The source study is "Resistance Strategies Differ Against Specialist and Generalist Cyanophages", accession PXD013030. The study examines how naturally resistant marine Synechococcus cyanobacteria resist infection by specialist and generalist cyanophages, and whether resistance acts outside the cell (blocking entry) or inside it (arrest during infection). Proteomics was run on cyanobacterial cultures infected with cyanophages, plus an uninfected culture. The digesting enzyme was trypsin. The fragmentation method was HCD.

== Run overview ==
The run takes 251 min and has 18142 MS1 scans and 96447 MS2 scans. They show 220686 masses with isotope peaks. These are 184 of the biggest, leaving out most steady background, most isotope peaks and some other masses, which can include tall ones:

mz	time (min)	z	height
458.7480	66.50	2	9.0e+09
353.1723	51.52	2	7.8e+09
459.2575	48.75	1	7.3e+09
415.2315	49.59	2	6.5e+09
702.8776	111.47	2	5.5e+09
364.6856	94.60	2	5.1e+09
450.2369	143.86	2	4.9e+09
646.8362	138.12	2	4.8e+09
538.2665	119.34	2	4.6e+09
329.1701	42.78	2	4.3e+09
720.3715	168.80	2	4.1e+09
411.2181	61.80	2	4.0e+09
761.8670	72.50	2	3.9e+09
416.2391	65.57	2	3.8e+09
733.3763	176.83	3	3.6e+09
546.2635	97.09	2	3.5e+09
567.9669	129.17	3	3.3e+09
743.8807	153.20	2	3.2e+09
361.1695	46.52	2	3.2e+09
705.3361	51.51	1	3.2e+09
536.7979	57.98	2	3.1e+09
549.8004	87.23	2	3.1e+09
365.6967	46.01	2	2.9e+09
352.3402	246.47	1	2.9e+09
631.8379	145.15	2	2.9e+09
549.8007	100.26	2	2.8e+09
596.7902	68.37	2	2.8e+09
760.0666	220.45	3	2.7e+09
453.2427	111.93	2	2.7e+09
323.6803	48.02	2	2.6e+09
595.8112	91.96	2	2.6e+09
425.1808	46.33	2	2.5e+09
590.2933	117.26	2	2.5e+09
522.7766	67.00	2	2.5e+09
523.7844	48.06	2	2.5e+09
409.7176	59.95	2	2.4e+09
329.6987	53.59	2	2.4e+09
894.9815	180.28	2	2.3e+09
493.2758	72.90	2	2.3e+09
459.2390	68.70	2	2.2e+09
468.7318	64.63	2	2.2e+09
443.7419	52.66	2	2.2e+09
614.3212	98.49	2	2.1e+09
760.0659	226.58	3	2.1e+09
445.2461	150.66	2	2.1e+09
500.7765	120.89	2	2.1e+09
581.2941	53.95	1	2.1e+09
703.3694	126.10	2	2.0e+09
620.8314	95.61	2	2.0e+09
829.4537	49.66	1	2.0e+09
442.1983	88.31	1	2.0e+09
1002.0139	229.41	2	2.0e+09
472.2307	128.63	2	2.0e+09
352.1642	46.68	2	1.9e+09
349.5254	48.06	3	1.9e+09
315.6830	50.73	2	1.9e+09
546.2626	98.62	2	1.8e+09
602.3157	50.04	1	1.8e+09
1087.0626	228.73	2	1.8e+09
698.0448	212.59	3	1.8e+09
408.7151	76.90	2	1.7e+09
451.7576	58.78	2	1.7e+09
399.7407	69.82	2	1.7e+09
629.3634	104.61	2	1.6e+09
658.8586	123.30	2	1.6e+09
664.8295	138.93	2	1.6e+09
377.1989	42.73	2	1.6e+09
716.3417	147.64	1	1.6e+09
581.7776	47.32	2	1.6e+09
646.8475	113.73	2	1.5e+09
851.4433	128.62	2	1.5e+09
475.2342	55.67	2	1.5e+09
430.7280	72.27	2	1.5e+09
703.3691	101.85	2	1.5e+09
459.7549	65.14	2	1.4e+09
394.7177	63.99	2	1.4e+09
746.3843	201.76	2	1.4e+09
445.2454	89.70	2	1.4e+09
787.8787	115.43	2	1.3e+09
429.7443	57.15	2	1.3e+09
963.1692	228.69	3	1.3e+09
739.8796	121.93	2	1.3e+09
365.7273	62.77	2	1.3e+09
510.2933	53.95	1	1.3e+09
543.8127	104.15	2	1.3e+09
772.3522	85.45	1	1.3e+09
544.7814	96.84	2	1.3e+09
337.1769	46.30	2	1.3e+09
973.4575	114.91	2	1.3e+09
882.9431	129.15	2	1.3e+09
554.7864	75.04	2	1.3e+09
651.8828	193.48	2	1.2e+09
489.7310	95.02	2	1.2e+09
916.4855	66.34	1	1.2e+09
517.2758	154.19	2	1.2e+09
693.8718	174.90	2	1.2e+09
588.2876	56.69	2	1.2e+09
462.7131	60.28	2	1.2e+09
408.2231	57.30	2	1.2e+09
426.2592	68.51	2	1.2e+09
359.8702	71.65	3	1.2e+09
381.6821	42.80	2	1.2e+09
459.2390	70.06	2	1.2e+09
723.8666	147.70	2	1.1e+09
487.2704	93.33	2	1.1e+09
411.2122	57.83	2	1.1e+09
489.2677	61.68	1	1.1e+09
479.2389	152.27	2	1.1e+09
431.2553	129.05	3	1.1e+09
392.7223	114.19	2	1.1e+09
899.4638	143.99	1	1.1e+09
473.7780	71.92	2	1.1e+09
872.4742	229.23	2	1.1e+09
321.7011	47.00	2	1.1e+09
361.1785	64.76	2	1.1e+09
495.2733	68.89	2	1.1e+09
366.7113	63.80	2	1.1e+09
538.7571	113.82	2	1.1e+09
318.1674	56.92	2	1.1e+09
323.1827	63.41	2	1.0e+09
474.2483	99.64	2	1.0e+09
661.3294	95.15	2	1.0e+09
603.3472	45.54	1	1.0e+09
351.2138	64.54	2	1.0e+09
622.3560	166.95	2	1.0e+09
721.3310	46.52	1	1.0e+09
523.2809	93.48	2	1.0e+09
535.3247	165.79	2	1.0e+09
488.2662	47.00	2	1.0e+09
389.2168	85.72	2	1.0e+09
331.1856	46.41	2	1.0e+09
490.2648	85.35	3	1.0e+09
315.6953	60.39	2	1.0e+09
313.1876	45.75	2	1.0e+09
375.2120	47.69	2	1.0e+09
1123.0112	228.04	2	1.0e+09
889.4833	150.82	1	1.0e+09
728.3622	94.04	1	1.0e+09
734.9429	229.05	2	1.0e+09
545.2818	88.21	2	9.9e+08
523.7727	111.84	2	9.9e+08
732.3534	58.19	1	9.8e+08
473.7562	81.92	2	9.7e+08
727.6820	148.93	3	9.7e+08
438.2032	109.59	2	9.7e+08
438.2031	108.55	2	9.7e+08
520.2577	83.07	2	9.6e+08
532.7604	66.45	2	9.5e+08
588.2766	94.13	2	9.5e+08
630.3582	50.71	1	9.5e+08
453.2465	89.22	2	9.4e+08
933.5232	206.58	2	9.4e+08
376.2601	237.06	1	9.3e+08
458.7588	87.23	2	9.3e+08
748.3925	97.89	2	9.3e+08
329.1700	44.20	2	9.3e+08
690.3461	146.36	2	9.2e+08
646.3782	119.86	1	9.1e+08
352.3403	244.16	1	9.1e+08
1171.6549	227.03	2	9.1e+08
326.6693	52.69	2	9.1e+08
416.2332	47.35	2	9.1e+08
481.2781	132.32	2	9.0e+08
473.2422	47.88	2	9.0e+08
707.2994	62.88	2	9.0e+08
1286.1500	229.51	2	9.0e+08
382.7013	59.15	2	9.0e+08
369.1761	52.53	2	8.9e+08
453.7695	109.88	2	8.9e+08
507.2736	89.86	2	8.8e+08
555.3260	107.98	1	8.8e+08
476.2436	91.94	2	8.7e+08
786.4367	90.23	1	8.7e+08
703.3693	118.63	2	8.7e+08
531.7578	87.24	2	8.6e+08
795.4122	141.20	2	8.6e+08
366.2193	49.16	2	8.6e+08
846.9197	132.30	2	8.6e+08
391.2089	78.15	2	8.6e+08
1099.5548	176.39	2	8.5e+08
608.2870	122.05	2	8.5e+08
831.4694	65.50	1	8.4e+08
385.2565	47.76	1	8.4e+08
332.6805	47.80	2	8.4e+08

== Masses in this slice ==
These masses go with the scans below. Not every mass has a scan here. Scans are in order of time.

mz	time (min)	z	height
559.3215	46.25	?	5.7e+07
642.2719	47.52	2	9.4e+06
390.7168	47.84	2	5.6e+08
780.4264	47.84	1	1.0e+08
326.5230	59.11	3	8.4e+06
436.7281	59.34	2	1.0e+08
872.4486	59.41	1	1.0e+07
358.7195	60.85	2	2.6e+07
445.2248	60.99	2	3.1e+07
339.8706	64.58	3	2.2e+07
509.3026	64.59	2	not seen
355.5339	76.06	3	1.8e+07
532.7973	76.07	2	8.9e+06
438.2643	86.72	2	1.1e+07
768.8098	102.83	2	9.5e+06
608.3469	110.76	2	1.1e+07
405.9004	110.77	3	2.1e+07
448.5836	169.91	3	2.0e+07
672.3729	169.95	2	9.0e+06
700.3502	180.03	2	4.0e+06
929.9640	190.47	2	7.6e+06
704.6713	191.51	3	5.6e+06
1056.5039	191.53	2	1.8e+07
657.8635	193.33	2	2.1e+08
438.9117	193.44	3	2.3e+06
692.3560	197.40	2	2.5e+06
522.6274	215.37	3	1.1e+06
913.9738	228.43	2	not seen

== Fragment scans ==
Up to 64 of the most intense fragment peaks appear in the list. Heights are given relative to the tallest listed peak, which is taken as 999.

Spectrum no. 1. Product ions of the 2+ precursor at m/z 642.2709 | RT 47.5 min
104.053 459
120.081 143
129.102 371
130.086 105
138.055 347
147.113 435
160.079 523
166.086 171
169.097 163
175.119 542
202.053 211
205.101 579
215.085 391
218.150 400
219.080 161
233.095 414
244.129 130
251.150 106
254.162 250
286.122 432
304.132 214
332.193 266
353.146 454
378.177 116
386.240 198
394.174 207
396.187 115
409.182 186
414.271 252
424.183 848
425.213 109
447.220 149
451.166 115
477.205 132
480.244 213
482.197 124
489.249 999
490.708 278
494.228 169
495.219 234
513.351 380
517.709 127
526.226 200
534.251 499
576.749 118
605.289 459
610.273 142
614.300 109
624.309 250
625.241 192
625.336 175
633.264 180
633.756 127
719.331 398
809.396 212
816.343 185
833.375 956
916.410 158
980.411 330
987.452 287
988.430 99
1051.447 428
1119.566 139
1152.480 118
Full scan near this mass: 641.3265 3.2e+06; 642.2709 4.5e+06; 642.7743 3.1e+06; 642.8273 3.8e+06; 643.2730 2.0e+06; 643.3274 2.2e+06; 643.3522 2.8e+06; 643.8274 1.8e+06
Labelled peaks: y1 at 147.113, y2 at 218.150, y3 at 332.193, y4 at 447.220, y5 at 534.251, y6 at 605.289, y7 at 719.331, y8 at 833.375, y9 at 980.411, y9^2 at 490.708, y10 at 1051.447, y10^2 at 526.226, y11^2 at 576.749, b2 at 233.095, b3 at 304.132, b4 at 451.166, y1-H2O at 129.102, y1-NH3 at 130.086, y8-NH3 at 816.343, y9-CH4SO at 916.410, y9-NH3^2 at 482.197, y10-CH4SO at 987.452, y10-CH4SO^2 at 494.228, y10-NH3^2 at 517.709, b2-H2O at 215.085, b3-H2O at 286.122, a2 at 205.101, parent-CH4SO^2 at 610.273, parent-H2O^2 at 633.264, parent-NH3^2 at 633.756, int. AM(ox) at 219.080, imm(M) at 104.053
Hits:
1. MTAM(ox)NNASDNAK, 99%

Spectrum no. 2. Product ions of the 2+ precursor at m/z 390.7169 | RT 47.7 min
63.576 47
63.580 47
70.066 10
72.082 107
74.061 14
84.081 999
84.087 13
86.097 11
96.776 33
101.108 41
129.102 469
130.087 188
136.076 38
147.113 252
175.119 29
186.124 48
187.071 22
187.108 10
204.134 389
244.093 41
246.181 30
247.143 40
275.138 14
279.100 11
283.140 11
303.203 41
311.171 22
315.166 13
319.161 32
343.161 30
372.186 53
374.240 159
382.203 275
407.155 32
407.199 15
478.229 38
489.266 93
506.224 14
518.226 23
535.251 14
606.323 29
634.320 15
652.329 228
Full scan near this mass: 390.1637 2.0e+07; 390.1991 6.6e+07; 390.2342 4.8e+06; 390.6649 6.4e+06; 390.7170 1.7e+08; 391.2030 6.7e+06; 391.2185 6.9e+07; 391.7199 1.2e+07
Labelled peaks: y1 at 147.113, y2 at 246.181, y3 at 303.203, y4 at 374.240, y5 at 489.266, y6 at 652.329, b4 at 478.229, b5 at 535.251, b6 at 634.320, y1-H2O at 129.102, y1-NH3 at 130.087, b2-NH3 at 275.138, b5-NH3 at 518.226, a1 at 101.108, a6 at 606.323, parent-NH3^2 at 382.203, int. DAG at 244.093, int. DAGV at 343.161, int. YDAG at 407.155, imm(V) at 72.082, imm(K-NH3) at 84.081, imm(Y) at 136.076
Hits:
1. KYDAGVK, 99%

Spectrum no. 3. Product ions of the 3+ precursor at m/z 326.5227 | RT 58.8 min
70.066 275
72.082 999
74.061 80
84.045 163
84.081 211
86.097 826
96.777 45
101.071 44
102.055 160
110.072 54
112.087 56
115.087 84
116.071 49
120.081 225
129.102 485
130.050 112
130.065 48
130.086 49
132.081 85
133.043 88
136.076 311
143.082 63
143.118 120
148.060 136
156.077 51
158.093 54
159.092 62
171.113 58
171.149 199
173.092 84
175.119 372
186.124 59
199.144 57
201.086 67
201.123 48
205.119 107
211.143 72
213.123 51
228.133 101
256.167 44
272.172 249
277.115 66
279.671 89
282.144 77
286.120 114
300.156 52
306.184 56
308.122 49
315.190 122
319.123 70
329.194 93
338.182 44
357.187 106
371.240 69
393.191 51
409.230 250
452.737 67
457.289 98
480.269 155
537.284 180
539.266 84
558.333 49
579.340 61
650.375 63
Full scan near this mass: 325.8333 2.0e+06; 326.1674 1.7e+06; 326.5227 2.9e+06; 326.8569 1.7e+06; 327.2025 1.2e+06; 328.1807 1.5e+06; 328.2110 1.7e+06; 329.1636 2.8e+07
Labelled peaks: y1 at 175.119, y3 at 409.230, y3^2 at 205.119, b2 at 199.144, y1-NH3 at 158.093, a2 at 171.149, int. AVE-H2O at 282.144, int. AVE at 300.156, imm(P) at 70.066, imm(V) at 72.082, imm(E-H2O) at 84.045, imm(E) at 102.055, imm(H) at 110.072, imm(R-NH3) at 112.087
Hits:
1. VVAAVEPHR, 75%

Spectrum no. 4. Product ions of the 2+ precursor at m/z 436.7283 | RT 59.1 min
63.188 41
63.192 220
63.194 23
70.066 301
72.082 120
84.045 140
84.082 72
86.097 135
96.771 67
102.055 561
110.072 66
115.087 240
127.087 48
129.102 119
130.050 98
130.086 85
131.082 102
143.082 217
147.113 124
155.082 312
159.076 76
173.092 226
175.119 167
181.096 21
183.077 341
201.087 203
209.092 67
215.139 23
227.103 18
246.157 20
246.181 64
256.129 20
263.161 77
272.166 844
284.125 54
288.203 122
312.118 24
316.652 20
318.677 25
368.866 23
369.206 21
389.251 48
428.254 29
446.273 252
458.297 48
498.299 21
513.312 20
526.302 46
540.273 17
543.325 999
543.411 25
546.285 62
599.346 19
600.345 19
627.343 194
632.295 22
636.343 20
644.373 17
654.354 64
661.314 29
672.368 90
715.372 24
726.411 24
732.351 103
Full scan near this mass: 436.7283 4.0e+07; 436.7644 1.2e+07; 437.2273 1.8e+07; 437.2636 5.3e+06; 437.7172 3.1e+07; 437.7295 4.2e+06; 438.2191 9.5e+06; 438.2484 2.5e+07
Labelled peaks: y1 at 175.119, y2 at 288.203, y3 at 389.251, y4 at 446.273, y5 at 543.325, y5^2 at 272.166, y6 at 672.368, b2 at 201.087, y5-NH3 at 526.302, y5-H2O^2 at 263.161, y6-H2O at 654.354, b2-H2O at 183.077, b3-H2O at 312.118, a1 at 102.055, a2 at 173.092, int. PG-CO at 127.087, int. GT-CO at 131.082, int. PG at 155.082, int. GT at 159.076, int. EP-H2O at 209.092, int. TI at 215.139, int. EP at 227.103, int. PGT at 256.129, int. EPG at 284.125, imm(P) at 70.066, imm(E-H2O) at 84.045, imm(L/I) at 86.097
Hits:
1. EAEPGTIR, 99%

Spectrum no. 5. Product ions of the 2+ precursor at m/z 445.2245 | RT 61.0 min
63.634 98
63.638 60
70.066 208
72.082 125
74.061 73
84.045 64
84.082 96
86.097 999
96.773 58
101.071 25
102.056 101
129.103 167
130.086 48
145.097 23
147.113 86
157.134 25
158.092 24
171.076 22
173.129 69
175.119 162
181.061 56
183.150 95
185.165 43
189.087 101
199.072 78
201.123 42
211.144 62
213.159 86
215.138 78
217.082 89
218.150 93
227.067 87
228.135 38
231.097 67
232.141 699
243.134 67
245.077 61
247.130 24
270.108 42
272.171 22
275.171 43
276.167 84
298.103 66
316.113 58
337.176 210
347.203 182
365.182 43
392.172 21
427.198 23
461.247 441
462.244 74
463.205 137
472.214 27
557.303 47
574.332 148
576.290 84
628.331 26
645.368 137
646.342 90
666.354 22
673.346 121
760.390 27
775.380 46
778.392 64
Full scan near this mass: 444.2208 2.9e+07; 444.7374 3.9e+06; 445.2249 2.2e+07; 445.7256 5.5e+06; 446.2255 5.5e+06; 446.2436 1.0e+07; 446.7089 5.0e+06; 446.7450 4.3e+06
Labelled peaks: y1 at 175.119, y2 at 276.167, y3 at 347.203, y4 at 461.247, y5 at 574.332, y6 at 645.368, y7 at 760.390, b2 at 245.077, b3 at 316.113, y1-NH3 at 158.092, y5-NH3 at 557.303, b2-H2O at 227.067, b3-H2O at 298.103, a1 at 102.056, a2 at 217.082, int. LN at 228.135, imm(T) at 74.061, imm(E-H2O) at 84.045, imm(L/I) at 86.097
Hits:
1. EDALNATR, 99%

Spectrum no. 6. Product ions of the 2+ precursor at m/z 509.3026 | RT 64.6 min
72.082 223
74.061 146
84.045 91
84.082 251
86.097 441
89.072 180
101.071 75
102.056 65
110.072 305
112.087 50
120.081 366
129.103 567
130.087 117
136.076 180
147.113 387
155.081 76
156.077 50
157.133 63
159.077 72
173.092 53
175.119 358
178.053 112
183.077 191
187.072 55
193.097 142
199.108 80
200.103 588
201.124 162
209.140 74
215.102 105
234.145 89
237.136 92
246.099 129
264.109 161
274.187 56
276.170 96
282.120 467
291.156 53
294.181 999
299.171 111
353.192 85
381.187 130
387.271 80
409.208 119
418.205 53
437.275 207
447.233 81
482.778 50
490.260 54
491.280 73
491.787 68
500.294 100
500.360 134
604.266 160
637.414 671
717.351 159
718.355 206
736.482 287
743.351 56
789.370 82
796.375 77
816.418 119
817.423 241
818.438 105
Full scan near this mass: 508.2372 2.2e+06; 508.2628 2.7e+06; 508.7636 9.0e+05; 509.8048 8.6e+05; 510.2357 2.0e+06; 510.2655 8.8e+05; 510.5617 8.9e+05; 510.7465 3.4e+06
Labelled peaks: y1 at 175.119, y2 at 274.187, y3 at 387.271, y4 at 500.360, y5 at 637.414, y6 at 736.482, y7^2 at 437.275, b3 at 282.120, b4 at 381.187, b3-H2O at 264.109, a4 at 353.192, parent-H2O^2 at 500.294, imm(V) at 72.082, imm(L/I) at 86.097, imm(H) at 110.072, imm(R-NH3) at 112.087
Hits:
1. GSHVHLIVR, 99%

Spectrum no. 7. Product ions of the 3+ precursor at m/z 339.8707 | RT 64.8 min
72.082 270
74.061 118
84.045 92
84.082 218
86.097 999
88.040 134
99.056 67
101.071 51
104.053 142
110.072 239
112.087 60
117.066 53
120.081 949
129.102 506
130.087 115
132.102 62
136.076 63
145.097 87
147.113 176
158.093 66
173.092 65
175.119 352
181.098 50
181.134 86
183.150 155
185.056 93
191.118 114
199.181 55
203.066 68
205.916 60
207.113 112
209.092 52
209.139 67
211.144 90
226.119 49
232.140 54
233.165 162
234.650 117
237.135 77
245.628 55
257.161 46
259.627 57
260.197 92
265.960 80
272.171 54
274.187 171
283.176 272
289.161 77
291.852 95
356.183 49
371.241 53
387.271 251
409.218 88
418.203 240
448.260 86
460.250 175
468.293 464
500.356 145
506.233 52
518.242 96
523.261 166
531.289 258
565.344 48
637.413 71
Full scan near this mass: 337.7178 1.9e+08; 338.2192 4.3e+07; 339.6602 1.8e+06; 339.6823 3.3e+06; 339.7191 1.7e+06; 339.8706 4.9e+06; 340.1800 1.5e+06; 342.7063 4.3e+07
The same neutral mass as scan 6, at another charge and at about the same time. Shared peaks include that scan's y1, y2, y3, y4 and y5.
Labelled peaks: y1 at 175.119, y2 at 274.187, y3 at 387.271, y4 at 500.356, y5 at 637.413, y7^3 at 291.852, b5 at 518.242, b5^2 at 259.627, y1-NH3 at 158.093, y2-NH3 at 257.161, a2 at 117.066, imm(V) at 72.082, imm(L/I) at 86.097, imm(H) at 110.072, imm(R-NH3) at 112.087
Hits:
1. GSHVHLIVR, 99%

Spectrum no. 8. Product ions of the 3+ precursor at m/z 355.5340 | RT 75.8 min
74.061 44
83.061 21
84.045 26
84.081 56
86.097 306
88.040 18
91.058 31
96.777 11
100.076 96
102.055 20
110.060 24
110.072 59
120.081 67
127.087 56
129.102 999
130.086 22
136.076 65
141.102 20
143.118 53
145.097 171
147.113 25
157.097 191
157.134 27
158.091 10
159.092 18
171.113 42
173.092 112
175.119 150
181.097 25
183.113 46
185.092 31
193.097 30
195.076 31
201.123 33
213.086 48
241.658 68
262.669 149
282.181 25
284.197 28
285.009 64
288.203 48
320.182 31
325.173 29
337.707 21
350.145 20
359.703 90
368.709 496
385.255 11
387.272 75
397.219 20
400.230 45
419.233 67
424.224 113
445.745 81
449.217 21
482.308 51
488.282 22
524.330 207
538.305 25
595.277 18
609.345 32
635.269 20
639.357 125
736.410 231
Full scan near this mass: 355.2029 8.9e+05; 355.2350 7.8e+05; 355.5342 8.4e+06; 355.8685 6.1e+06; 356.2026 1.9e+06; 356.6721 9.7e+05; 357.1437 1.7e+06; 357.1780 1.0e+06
Labelled peaks: y1 at 175.119, y2 at 288.203, y3 at 387.272, y4 at 524.330, y4^2 at 262.669, y5 at 639.357, y5^2 at 320.182, y6 at 736.410, y6^2 at 368.709, y7^2 at 419.233, b2 at 157.097, b9^2 at 445.745, y1-NH3 at 158.091, y6-H2O^2 at 359.703, a2 at 129.102, int. VA-CO at 143.118, int. AT-CO at 145.097, int. VA at 171.113, int. AT at 173.092, int. PD-CO at 185.092, int. PD at 213.086, int. PDH at 350.145, int. PDHV at 449.217, imm(T) at 74.061, imm(L/I) at 86.097, imm(D) at 88.040, imm(H) at 110.072
Hits:
1. GVATPDHVIR, 99%

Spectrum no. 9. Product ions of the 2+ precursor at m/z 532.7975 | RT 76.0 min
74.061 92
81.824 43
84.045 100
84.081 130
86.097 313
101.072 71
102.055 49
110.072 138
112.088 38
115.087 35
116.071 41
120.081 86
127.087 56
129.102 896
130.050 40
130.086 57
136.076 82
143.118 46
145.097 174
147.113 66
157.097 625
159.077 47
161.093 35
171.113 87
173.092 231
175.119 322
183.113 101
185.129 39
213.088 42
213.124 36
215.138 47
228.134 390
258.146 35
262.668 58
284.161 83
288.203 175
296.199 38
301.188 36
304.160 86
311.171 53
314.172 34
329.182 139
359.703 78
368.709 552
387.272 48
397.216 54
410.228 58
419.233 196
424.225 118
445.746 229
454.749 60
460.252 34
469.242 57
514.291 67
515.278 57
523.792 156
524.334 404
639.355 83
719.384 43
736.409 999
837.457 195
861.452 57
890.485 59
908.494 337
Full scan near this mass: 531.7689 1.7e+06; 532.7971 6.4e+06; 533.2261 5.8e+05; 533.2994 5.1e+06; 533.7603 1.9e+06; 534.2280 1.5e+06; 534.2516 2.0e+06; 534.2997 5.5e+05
The same neutral mass as scan 8, at another charge and at about the same time. Recurring here: scan 8's y1, y2, y3, y4, y5, y6, y6^2 and y7^2.
Labelled peaks: y1 at 175.119, y2 at 288.203, y3 at 387.272, y4 at 524.334, y5 at 639.355, y6 at 736.409, y6^2 at 368.709, y7 at 837.457, y7^2 at 419.233, y8 at 908.494, y8^2 at 454.749, b2 at 157.097, b3 at 228.134, b4 at 329.182, b9^2 at 445.746, y6-NH3 at 719.384, y6-H2O^2 at 359.703, y7-H2O^2 at 410.228, b4-H2O at 311.171, a2 at 129.102, a4 at 301.188, parent-H2O^2 at 523.792, int. VA-CO at 143.118, int. AT-CO at 145.097, int. VA at 171.113, int. AT at 173.092, int. PD at 213.088, imm(T) at 74.061, imm(L/I) at 86.097, imm(H) at 110.072, imm(R-NH3) at 112.088
Hits:
1. GVATPDHVIR, 99%

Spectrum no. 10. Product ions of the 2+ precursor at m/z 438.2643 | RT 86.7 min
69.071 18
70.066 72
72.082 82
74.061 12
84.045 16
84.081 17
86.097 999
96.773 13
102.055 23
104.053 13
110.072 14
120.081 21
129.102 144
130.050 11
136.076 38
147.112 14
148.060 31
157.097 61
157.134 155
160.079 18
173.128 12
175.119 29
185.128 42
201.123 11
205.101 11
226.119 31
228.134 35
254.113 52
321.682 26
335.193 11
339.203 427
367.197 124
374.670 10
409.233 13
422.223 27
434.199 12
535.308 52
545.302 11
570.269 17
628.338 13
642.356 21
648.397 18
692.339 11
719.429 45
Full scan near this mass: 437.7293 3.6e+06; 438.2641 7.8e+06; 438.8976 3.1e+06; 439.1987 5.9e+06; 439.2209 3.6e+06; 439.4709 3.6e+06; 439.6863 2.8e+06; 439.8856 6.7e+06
Labelled peaks: y1 at 147.112, y3 at 335.193, y4 at 422.223, y5 at 535.308, y6 at 648.397, y7 at 719.429, b2 at 157.097, b3 at 228.134, a2 at 129.102, int. AI-CO at 157.134, int. IS-CO at 173.128, int. AI at 185.128, int. IS at 201.123, imm(V) at 72.082, imm(T) at 74.061, imm(K-NH3) at 84.081, imm(L/I) at 86.097
Hits:
1. GVAIISTSK, 90%

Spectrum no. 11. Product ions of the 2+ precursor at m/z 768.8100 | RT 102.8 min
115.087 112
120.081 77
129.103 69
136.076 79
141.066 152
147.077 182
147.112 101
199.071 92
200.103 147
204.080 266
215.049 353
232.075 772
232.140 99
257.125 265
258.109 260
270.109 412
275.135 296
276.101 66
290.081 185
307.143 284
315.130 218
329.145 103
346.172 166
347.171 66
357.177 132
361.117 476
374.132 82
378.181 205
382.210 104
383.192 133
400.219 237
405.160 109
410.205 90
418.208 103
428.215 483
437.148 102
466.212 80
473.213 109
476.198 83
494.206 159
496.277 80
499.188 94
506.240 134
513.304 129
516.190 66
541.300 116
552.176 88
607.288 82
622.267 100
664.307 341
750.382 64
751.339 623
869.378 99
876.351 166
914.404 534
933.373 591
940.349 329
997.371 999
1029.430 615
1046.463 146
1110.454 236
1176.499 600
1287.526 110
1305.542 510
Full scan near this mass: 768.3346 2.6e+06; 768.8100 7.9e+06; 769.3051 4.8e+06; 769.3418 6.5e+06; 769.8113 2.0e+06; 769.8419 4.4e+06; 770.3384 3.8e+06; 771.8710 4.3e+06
Labelled peaks: y1 at 147.112, y2 at 307.143, y3 at 378.181, y4 at 506.240, y5 at 607.288, y6 at 664.307, y7 at 751.339, y8 at 914.404, y9 at 1029.430, y10 at 1176.499, y11 at 1305.542, b2 at 232.075, b3 at 361.117, y1-H2O at 129.103, y11-H2O at 1287.526, a2 at 204.080, int. QA at 200.103, int. C(cam)E at 290.081, int. C(cam)EF at 437.148, int. C(cam)EFD at 552.176, imm(F) at 120.081, imm(Y) at 136.076
Hits:
1. AC(cam)EFDYSGTQAC(cam)K, 99%

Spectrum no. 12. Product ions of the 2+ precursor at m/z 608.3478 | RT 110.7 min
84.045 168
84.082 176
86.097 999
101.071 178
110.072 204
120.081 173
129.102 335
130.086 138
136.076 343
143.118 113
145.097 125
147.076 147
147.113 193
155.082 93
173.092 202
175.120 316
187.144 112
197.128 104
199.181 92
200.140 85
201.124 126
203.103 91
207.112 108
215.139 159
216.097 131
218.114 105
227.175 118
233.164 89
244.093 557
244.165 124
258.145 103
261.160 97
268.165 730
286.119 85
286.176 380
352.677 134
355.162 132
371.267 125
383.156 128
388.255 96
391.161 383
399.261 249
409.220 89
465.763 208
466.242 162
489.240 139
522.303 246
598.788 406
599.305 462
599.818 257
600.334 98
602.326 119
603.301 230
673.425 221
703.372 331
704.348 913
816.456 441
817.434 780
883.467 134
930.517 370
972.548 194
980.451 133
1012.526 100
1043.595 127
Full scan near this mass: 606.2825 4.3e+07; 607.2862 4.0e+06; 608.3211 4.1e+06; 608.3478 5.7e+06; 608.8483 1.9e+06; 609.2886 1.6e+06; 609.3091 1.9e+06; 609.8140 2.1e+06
Labelled peaks: y1 at 175.120, y3 at 466.242, y4 at 603.301, y5 at 704.348, y5^2 at 352.677, y6 at 817.434, y6^2 at 409.220, y7 at 930.517, y7^2 at 465.763, y8 at 1043.595, y8^2 at 522.303, b2 at 173.092, b3 at 286.176, b4 at 399.261, b2-H2O at 155.082, b3-H2O at 268.165, a2 at 145.097, a4 at 371.267, int. TL-CO at 187.144, int. TL-H2O at 197.128, int. LL-CO at 199.181, int. TL at 215.139, int. LL at 227.175, imm(Q-NH3) at 84.045, imm(L/I) at 86.097, imm(Q) at 101.071, imm(H) at 110.072, imm(Y) at 136.076
Hits:
1. ATLLITHYQR, 95%

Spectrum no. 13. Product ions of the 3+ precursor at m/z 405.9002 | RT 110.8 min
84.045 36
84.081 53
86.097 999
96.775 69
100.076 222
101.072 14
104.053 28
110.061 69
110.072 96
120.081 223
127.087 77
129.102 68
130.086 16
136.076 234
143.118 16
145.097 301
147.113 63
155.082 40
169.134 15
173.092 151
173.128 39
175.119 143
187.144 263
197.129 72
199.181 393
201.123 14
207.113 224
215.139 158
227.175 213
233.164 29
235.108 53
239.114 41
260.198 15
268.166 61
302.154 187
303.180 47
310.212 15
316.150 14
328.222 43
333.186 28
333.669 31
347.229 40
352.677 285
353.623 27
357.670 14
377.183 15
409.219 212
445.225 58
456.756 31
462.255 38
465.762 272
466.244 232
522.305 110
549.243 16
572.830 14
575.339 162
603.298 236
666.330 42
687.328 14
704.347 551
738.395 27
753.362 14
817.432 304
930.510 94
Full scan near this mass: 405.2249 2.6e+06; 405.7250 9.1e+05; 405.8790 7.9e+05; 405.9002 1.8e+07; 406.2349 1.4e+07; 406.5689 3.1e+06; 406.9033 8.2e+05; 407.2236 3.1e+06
Same neutral mass as scan 12, in a different charge state and at about the same time. Shared peaks include scan 12's y4, y5, y5^2, y6, y6^2, y7, y7^2 and y8^2.
Labelled peaks: y1 at 175.119, y2 at 303.180, y3 at 466.244, y4 at 603.298, y4^2 at 302.154, y5 at 704.347, y5^2 at 352.677, y6 at 817.432, y6^2 at 409.219, y7 at 930.510, y7^2 at 465.762, y8^2 at 522.305, y9^2 at 572.830, b2 at 173.092, y5-NH3 at 687.328, y7-H2O^2 at 456.756, b2-H2O at 155.082, b3-H2O at 268.166, a2 at 145.097, int. TL-CO at 187.144, int. TL-H2O at 197.129, int. LL-CO at 199.181, int. TL at 215.139, int. LL at 227.175, int. TH at 239.114, int. TLL-H2O at 310.212, int. TLL at 328.222, imm(Q-NH3) at 84.045, imm(L/I) at 86.097, imm(Q) at 101.072, imm(H) at 110.072, imm(Y) at 136.076
Hits:
1. ATLLITHYQR, 95%

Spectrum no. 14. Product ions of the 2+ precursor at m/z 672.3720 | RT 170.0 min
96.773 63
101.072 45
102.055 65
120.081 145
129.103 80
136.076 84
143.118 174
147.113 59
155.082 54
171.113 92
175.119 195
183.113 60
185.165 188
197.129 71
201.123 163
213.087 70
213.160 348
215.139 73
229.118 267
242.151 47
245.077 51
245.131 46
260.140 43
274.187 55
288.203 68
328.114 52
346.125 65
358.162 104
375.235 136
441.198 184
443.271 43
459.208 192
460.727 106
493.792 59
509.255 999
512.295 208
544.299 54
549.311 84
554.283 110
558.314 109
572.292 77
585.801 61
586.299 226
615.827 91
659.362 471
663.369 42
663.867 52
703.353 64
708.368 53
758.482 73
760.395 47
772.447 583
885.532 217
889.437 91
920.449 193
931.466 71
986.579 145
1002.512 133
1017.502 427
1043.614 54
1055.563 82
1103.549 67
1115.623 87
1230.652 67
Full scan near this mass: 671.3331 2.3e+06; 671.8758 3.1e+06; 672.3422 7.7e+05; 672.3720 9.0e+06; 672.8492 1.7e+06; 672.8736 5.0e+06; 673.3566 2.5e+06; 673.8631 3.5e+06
Labelled peaks: y1 at 175.119, y2 at 288.203, y3 at 375.235, y4 at 512.295, y5 at 659.362, y6 at 772.447, y7 at 885.532, y7^2 at 443.271, y8 at 986.579, y8^2 at 493.792, y9 at 1115.623, y9^2 at 558.314, y10 at 1230.652, y10^2 at 615.827, b2 at 229.118, b3 at 358.162, b4 at 459.208, b5 at 572.292, y9-H2O^2 at 549.311, b4-H2O at 441.198, b5-H2O at 554.283, a2 at 201.123, a5 at 544.299, parent-H2O^2 at 663.369, int. TI-H2O at 197.129, int. TI at 215.139, int. DE at 245.077, int. DET-H2O at 328.114, int. DET at 346.125, imm(E) at 102.055, imm(F) at 120.081, parent-H2O^2 isotope at 663.867
Hits:
1. LDETIIFHSLR, 99%

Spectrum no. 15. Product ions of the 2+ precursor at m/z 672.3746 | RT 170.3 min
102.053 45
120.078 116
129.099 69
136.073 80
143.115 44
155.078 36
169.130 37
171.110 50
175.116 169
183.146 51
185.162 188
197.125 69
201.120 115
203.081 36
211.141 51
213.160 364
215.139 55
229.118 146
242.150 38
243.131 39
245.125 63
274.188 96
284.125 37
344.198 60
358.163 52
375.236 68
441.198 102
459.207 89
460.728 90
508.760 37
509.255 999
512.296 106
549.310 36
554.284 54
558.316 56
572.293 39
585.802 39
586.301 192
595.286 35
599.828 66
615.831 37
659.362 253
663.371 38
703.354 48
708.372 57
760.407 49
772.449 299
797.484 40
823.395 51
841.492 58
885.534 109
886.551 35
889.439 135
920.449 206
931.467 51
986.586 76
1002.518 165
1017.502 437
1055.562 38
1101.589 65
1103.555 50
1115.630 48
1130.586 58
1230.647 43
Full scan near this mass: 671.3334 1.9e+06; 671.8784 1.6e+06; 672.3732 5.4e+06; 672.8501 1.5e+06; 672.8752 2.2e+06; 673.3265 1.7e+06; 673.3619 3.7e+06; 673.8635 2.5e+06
The same precursor as scan 14 and at about the same time. The peaks in common include scan 14's y5, y6, y7, y8, y9, y9^2, y10 and y10^2.
Labelled peaks: y1 at 175.116, y3 at 375.236, y4 at 512.296, y5 at 659.362, y6 at 772.449, y7 at 885.534, y8 at 986.586, y9 at 1115.630, y9^2 at 558.316, y10 at 1230.647, y10^2 at 615.831, b2 at 229.118, b3 at 358.163, b4 at 459.207, b5 at 572.293, y9-H2O^2 at 549.310, b4-H2O at 441.198, b5-H2O at 554.284, a2 at 201.120, parent-H2O^2 at 663.371, imm(F) at 120.078
Hits:
1. LDETIIFHSLR, 99%

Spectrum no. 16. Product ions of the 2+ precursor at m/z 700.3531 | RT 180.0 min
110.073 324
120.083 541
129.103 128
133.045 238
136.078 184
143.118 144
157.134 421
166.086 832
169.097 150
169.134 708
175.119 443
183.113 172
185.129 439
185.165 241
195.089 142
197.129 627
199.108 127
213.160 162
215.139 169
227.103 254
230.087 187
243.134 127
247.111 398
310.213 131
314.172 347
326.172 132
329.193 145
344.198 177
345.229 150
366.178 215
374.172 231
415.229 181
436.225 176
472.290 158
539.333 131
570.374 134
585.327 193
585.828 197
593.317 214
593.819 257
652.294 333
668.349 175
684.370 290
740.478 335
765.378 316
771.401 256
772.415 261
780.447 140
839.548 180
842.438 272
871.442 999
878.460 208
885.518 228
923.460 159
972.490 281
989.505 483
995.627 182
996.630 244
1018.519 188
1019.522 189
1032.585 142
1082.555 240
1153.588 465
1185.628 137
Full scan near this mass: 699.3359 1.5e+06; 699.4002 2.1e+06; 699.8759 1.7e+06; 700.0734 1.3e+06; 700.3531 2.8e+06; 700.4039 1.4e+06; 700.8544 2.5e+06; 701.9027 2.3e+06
Labelled peaks: y6 at 652.294, y7 at 765.378, y8 at 878.460, y10 at 1082.555, y11 at 1153.588, b2 at 247.111, y1-H2O at 129.103, b2-CH4SO at 183.113, parent-CH4SO^2 at 668.349, imm(F) at 120.083
Hits:
1. VM(ox)AGFIIGFDGEK, 90%

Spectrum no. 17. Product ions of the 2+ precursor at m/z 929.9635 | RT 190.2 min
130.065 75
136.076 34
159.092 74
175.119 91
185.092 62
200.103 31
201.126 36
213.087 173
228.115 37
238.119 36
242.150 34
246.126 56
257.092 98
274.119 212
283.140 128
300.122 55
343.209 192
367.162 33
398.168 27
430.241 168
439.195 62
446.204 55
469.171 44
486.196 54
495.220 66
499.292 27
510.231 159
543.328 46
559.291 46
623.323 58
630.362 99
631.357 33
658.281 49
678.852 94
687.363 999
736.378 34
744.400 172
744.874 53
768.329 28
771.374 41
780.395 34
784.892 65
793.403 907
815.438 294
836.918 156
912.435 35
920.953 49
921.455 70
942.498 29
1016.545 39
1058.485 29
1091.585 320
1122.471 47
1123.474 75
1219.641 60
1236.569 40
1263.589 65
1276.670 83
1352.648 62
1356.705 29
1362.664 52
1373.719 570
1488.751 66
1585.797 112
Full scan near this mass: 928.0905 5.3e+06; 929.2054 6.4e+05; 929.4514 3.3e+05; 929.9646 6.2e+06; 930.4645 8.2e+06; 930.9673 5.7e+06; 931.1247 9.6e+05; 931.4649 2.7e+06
Labelled peaks: y1 at 175.119, y3 at 343.209, y4 at 430.241, y5 at 543.328, y6 at 630.362, y7 at 744.400, y8 at 815.438, y10 at 1091.585, y11 at 1219.641, y12 at 1276.670, y13 at 1373.719, y13^2 at 687.363, y14 at 1488.751, y14^2 at 744.874, y15 at 1585.797, y15^2 at 793.403, y16^2 at 836.918, b2 at 274.119, b4 at 486.196, b7 at 768.329, y13-NH3^2 at 678.852, y15-NH3^2 at 784.892, a2 at 246.126, parent-H2O^2 at 920.953, int. SP at 185.092, int. SL at 201.126, int. PD at 213.087, int. PGQ at 283.140, int. SPD at 300.122, int. PDPG at 367.162, int. DPGQ at 398.168, int. PGQY at 446.204, int. PDPGQ at 495.220, int. PGQYI at 559.291, int. PDPGQY at 658.281, imm(Y) at 136.076, imm(W) at 159.092, parent-H2O^2 isotope at 921.455
Hits:
1. WSPDPGQYIANSLSPAR, 99%

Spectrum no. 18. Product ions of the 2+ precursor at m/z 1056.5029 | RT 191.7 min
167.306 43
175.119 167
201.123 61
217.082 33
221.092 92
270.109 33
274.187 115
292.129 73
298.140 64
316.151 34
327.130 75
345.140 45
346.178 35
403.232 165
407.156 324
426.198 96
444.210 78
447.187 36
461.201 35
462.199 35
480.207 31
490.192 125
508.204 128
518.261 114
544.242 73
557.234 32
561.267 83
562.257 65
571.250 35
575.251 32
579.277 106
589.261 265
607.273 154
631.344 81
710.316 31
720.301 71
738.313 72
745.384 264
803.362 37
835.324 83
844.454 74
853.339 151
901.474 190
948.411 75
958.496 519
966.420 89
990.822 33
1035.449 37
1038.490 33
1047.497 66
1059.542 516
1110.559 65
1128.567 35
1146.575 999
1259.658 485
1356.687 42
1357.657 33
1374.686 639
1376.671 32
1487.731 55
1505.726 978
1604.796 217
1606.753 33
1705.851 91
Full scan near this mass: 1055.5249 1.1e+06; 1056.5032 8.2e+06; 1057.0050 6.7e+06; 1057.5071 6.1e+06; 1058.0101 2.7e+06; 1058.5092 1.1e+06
Labelled peaks: y1 at 175.119, y2 at 274.187, y3 at 403.232, y4 at 518.261, y5 at 631.344, y6 at 745.384, y7 at 844.454, y8 at 901.474, y9 at 958.496, y10 at 1059.542, y11 at 1146.575, y12 at 1259.658, y13 at 1374.686, y14 at 1505.726, y15 at 1604.796, y16 at 1705.851, b2 at 221.092, b3 at 292.129, b4 at 407.156, b5 at 508.204, b6 at 607.273, b7 at 738.313, b8 at 853.339, b9 at 966.420, y11-H2O at 1128.567, y13-H2O at 1356.687, y13-NH3 at 1357.657, b5-H2O at 490.192, b6-H2O at 589.261, b7-H2O at 720.301, b8-H2O at 835.324, b9-H2O at 948.411, b10-H2O at 1035.449, a5 at 480.207, a6 at 579.277, a7 at 710.316, parent-H2O^2 at 1047.497, int. TV at 201.123, int. DT at 217.082, int. DTV-H2O at 298.140, int. DTV at 316.151, int. GADT at 345.140, int. DTVM at 447.187
Hits:
1. YGADTVMDLSTGGVNLDEVR, 99%

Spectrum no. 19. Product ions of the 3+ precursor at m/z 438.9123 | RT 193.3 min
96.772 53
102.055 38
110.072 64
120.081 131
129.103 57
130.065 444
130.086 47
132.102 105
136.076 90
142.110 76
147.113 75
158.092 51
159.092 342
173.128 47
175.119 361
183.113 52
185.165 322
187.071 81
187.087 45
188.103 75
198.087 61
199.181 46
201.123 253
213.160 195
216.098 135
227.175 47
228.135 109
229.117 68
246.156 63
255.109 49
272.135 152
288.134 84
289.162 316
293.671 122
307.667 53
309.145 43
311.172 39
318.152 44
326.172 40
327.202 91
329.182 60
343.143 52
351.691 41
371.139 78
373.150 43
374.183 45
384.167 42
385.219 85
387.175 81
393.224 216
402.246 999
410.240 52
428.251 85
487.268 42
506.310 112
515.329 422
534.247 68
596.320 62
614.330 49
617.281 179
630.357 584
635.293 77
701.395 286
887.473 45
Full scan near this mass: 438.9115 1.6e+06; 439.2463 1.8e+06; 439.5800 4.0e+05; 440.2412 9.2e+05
Labelled peaks: y1 at 175.119, y2 at 289.162, y3 at 402.246, y4 at 515.329, y5 at 630.357, y6 at 701.395, y7 at 887.473, b2 at 213.160, b3 at 327.202, b4 at 428.251, b5 at 614.330, y1-NH3 at 158.092, y2-NH3 at 272.135, y3-NH3 at 385.219, b4-H2O at 410.240, b5-H2O at 596.320, a2 at 185.165, int. AD at 187.071, int. NT-CO at 188.103, int. NT-H2O at 198.087, int. IL-CO at 199.181, int. DI-CO at 201.123, int. NT at 216.098, int. IL at 227.175, int. LN at 228.135, int. DI at 229.117, int. TW at 288.134, int. LNT-H2O at 311.172, int. LNT at 329.182, int. WAD at 373.150, imm(W) at 159.092
Hits:
1. VLNTWADILNR, 50%
2. VINTWADIINR, 50%
Leucine and isoleucine cannot be told apart here.

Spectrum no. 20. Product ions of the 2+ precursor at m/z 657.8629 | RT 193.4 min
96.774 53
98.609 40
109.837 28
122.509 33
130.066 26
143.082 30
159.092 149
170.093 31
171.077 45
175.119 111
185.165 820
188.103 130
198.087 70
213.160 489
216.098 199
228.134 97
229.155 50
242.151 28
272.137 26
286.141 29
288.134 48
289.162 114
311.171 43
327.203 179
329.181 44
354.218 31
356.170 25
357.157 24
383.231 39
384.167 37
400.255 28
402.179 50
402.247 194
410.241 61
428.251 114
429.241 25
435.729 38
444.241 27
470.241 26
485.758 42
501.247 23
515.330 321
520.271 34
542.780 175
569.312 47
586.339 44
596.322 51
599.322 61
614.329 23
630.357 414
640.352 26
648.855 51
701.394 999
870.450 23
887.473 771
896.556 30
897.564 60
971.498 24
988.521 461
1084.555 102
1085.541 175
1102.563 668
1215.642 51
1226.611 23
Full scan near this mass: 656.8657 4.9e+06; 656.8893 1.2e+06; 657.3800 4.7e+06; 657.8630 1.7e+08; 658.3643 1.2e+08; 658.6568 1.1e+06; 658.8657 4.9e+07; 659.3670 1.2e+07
Labelled peaks: y1 at 175.119, y2 at 289.162, y3 at 402.247, y4 at 515.330, y5 at 630.357, y6 at 701.394, y7 at 887.473, y7^2 at 444.241, y8 at 988.521, y9 at 1102.563, y10 at 1215.642, b2 at 213.160, b3 at 327.203, b4 at 428.251, b5 at 614.329, y2-NH3 at 272.137, y7-NH3 at 870.450, y7-NH3^2 at 435.729, y8-NH3 at 971.498, y8-H2O^2 at 485.758, y9-H2O at 1084.555, y9-NH3 at 1085.541, y9-H2O^2 at 542.780, y10-H2O^2 at 599.322, b4-H2O at 410.241, b5-H2O at 596.322, a2 at 185.165, a4 at 400.255, a5 at 586.339, parent-H2O^2 at 648.855, int. NT-CO at 188.103, int. NT-H2O at 198.087, int. NT at 216.098, int. LN at 228.134, int. TW at 288.134, int. LNT-H2O at 311.171, int. LNT at 329.181, int. NTW-H2O at 384.167, int. NTW at 402.179, imm(W) at 159.092
Hits:
1. VLNTWADILNR, 50%
2. VINTWADIINR, 50%
Leucine and isoleucine cannot be told apart here.

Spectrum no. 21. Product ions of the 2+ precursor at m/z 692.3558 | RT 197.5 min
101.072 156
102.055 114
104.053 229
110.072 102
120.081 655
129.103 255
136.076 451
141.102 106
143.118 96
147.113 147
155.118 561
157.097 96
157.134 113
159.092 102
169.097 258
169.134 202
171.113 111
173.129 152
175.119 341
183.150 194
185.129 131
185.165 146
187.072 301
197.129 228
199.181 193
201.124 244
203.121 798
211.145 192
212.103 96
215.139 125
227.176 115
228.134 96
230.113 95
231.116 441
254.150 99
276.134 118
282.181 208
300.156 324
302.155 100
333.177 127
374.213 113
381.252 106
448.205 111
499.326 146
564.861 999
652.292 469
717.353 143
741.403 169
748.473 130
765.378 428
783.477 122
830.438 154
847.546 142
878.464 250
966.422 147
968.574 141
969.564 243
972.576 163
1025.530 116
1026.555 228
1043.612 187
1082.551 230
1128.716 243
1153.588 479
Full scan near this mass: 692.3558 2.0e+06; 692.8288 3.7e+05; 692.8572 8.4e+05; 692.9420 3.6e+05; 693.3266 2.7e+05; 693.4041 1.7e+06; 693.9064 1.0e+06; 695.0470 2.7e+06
Against scan 16, the neutral mass is about 15.99 Da lighter. The peaks in common include scan 16's y6, y7, y8, y10 and y11. Moved by the same mass: scan 16's b2 to 231.116.
Labelled peaks: y1 at 147.113, y3 at 333.177, y4 at 448.205, y6 at 652.292, y7 at 765.378, y8 at 878.464, y9 at 1025.530, y10 at 1082.551, y11 at 1153.588, b2 at 231.116, b3 at 302.155, y1-H2O at 129.103, a2 at 203.121, int. AGF at 276.134, imm(E) at 102.055, imm(M) at 104.053, imm(F) at 120.081
Hits:
1. VMAGFIIGFDGEK, 99%

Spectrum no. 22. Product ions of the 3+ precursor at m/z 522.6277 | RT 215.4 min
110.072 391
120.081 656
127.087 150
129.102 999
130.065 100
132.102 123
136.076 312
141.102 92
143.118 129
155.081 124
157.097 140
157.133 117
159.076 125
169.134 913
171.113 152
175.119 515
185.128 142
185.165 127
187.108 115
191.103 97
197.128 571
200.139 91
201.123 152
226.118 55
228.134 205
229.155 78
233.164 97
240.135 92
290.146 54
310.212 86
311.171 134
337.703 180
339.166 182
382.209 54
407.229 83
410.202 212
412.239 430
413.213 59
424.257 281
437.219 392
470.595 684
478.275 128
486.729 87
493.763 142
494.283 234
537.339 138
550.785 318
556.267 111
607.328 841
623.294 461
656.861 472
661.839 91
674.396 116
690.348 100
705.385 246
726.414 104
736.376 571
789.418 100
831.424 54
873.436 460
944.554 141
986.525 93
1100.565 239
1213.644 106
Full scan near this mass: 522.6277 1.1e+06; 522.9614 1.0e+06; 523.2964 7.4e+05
Labelled peaks: y1 at 175.119, y2 at 290.146, y3 at 437.219, y4 at 623.294, y5 at 736.376, y6 at 873.436, y7 at 986.525, y7^2 at 493.763, y8 at 1100.565, y8^2 at 550.785, y9 at 1213.644, y9^2 at 607.328, y10^2 at 656.861, y11^2 at 705.385, y11^3 at 470.595, b2 at 157.097, a2 at 129.102, int. VP-CO at 169.134, int. VP at 197.128, int. IN-CO at 200.139, int. IN at 228.134, int. PVI at 310.212, int. PVIN at 424.257, int. INIH at 478.275, int. PVINI at 537.339, int. PVINIH at 674.396, imm(H) at 110.072, imm(F) at 120.081
Hits:
1. GVPVINIHLWFDR, 50%
2. GVPVINLHLWFDR, 50%
Leucine and isoleucine cannot be told apart here.

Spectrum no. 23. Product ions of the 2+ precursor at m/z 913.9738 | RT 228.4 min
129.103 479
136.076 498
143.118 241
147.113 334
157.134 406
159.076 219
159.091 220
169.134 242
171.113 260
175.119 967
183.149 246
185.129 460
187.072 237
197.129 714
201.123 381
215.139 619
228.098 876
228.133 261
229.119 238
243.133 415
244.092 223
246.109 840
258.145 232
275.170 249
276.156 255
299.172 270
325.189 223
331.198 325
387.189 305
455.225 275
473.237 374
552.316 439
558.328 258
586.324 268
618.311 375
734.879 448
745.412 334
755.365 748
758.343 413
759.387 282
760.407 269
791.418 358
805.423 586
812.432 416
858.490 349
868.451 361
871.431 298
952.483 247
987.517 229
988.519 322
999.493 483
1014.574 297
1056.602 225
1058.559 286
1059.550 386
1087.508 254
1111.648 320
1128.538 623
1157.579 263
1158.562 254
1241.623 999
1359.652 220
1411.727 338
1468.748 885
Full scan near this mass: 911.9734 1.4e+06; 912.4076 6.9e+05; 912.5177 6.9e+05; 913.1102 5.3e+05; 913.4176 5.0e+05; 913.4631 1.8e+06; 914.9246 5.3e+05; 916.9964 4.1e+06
Labelled peaks: y1 at 147.113, y2 at 276.156, y5 at 618.311, y6 at 755.365, y7 at 868.451, y8 at 999.493, y9 at 1128.538, y10 at 1241.623, y12 at 1411.727, y13 at 1468.748, y13^2 at 734.879, y14^2 at 791.418, b3 at 246.109, b6 at 473.237, b7 at 586.324, y1-H2O at 129.103, y2-H2O at 258.145, y3-H2O at 387.189, b3-H2O at 228.098, b6-H2O at 455.225, a7 at 558.328, int. IGG at 228.133, int. AIGG at 299.172
Hits:
1. SSAIGGILEMIHNVEEK, 99%

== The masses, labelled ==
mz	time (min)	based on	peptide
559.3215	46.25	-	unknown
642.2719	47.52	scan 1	MTAM(ox)NNASDNAK
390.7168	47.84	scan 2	KYDAGVK
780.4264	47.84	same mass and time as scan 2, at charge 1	KYDAGVK
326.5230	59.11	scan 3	VVAAVEPHR (uncertain)
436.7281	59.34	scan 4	EAEPGTIR
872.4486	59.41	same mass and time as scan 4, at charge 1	EAEPGTIR
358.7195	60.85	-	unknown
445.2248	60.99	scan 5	EDALNATR
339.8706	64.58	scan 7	GSHVHLIVR
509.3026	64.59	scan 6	GSHVHLIVR
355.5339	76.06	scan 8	GVATPDHVIR
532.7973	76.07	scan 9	GVATPDHVIR
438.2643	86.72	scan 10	GVAIISTSK
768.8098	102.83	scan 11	AC(cam)EFDYSGTQAC(cam)K
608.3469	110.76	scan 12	ATLLITHYQR
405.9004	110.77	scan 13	ATLLITHYQR
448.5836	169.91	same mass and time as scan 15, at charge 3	LDETIIFHSLR
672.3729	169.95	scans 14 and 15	LDETIIFHSLR
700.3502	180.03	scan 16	VM(ox)AGFIIGFDGEK
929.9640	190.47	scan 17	WSPDPGQYIANSLSPAR
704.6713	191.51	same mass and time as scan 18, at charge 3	YGADTVMDLSTGGVNLDEVR
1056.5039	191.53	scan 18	YGADTVMDLSTGGVNLDEVR
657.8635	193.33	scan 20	VLNTWADILNR (I or L uncertain)
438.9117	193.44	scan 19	VLNTWADILNR (I or L uncertain)
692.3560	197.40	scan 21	VMAGFIIGFDGEK
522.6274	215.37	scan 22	GVPVINIHLWFDR (I or L uncertain)
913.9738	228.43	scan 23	SSAIGGILEMIHNVEEK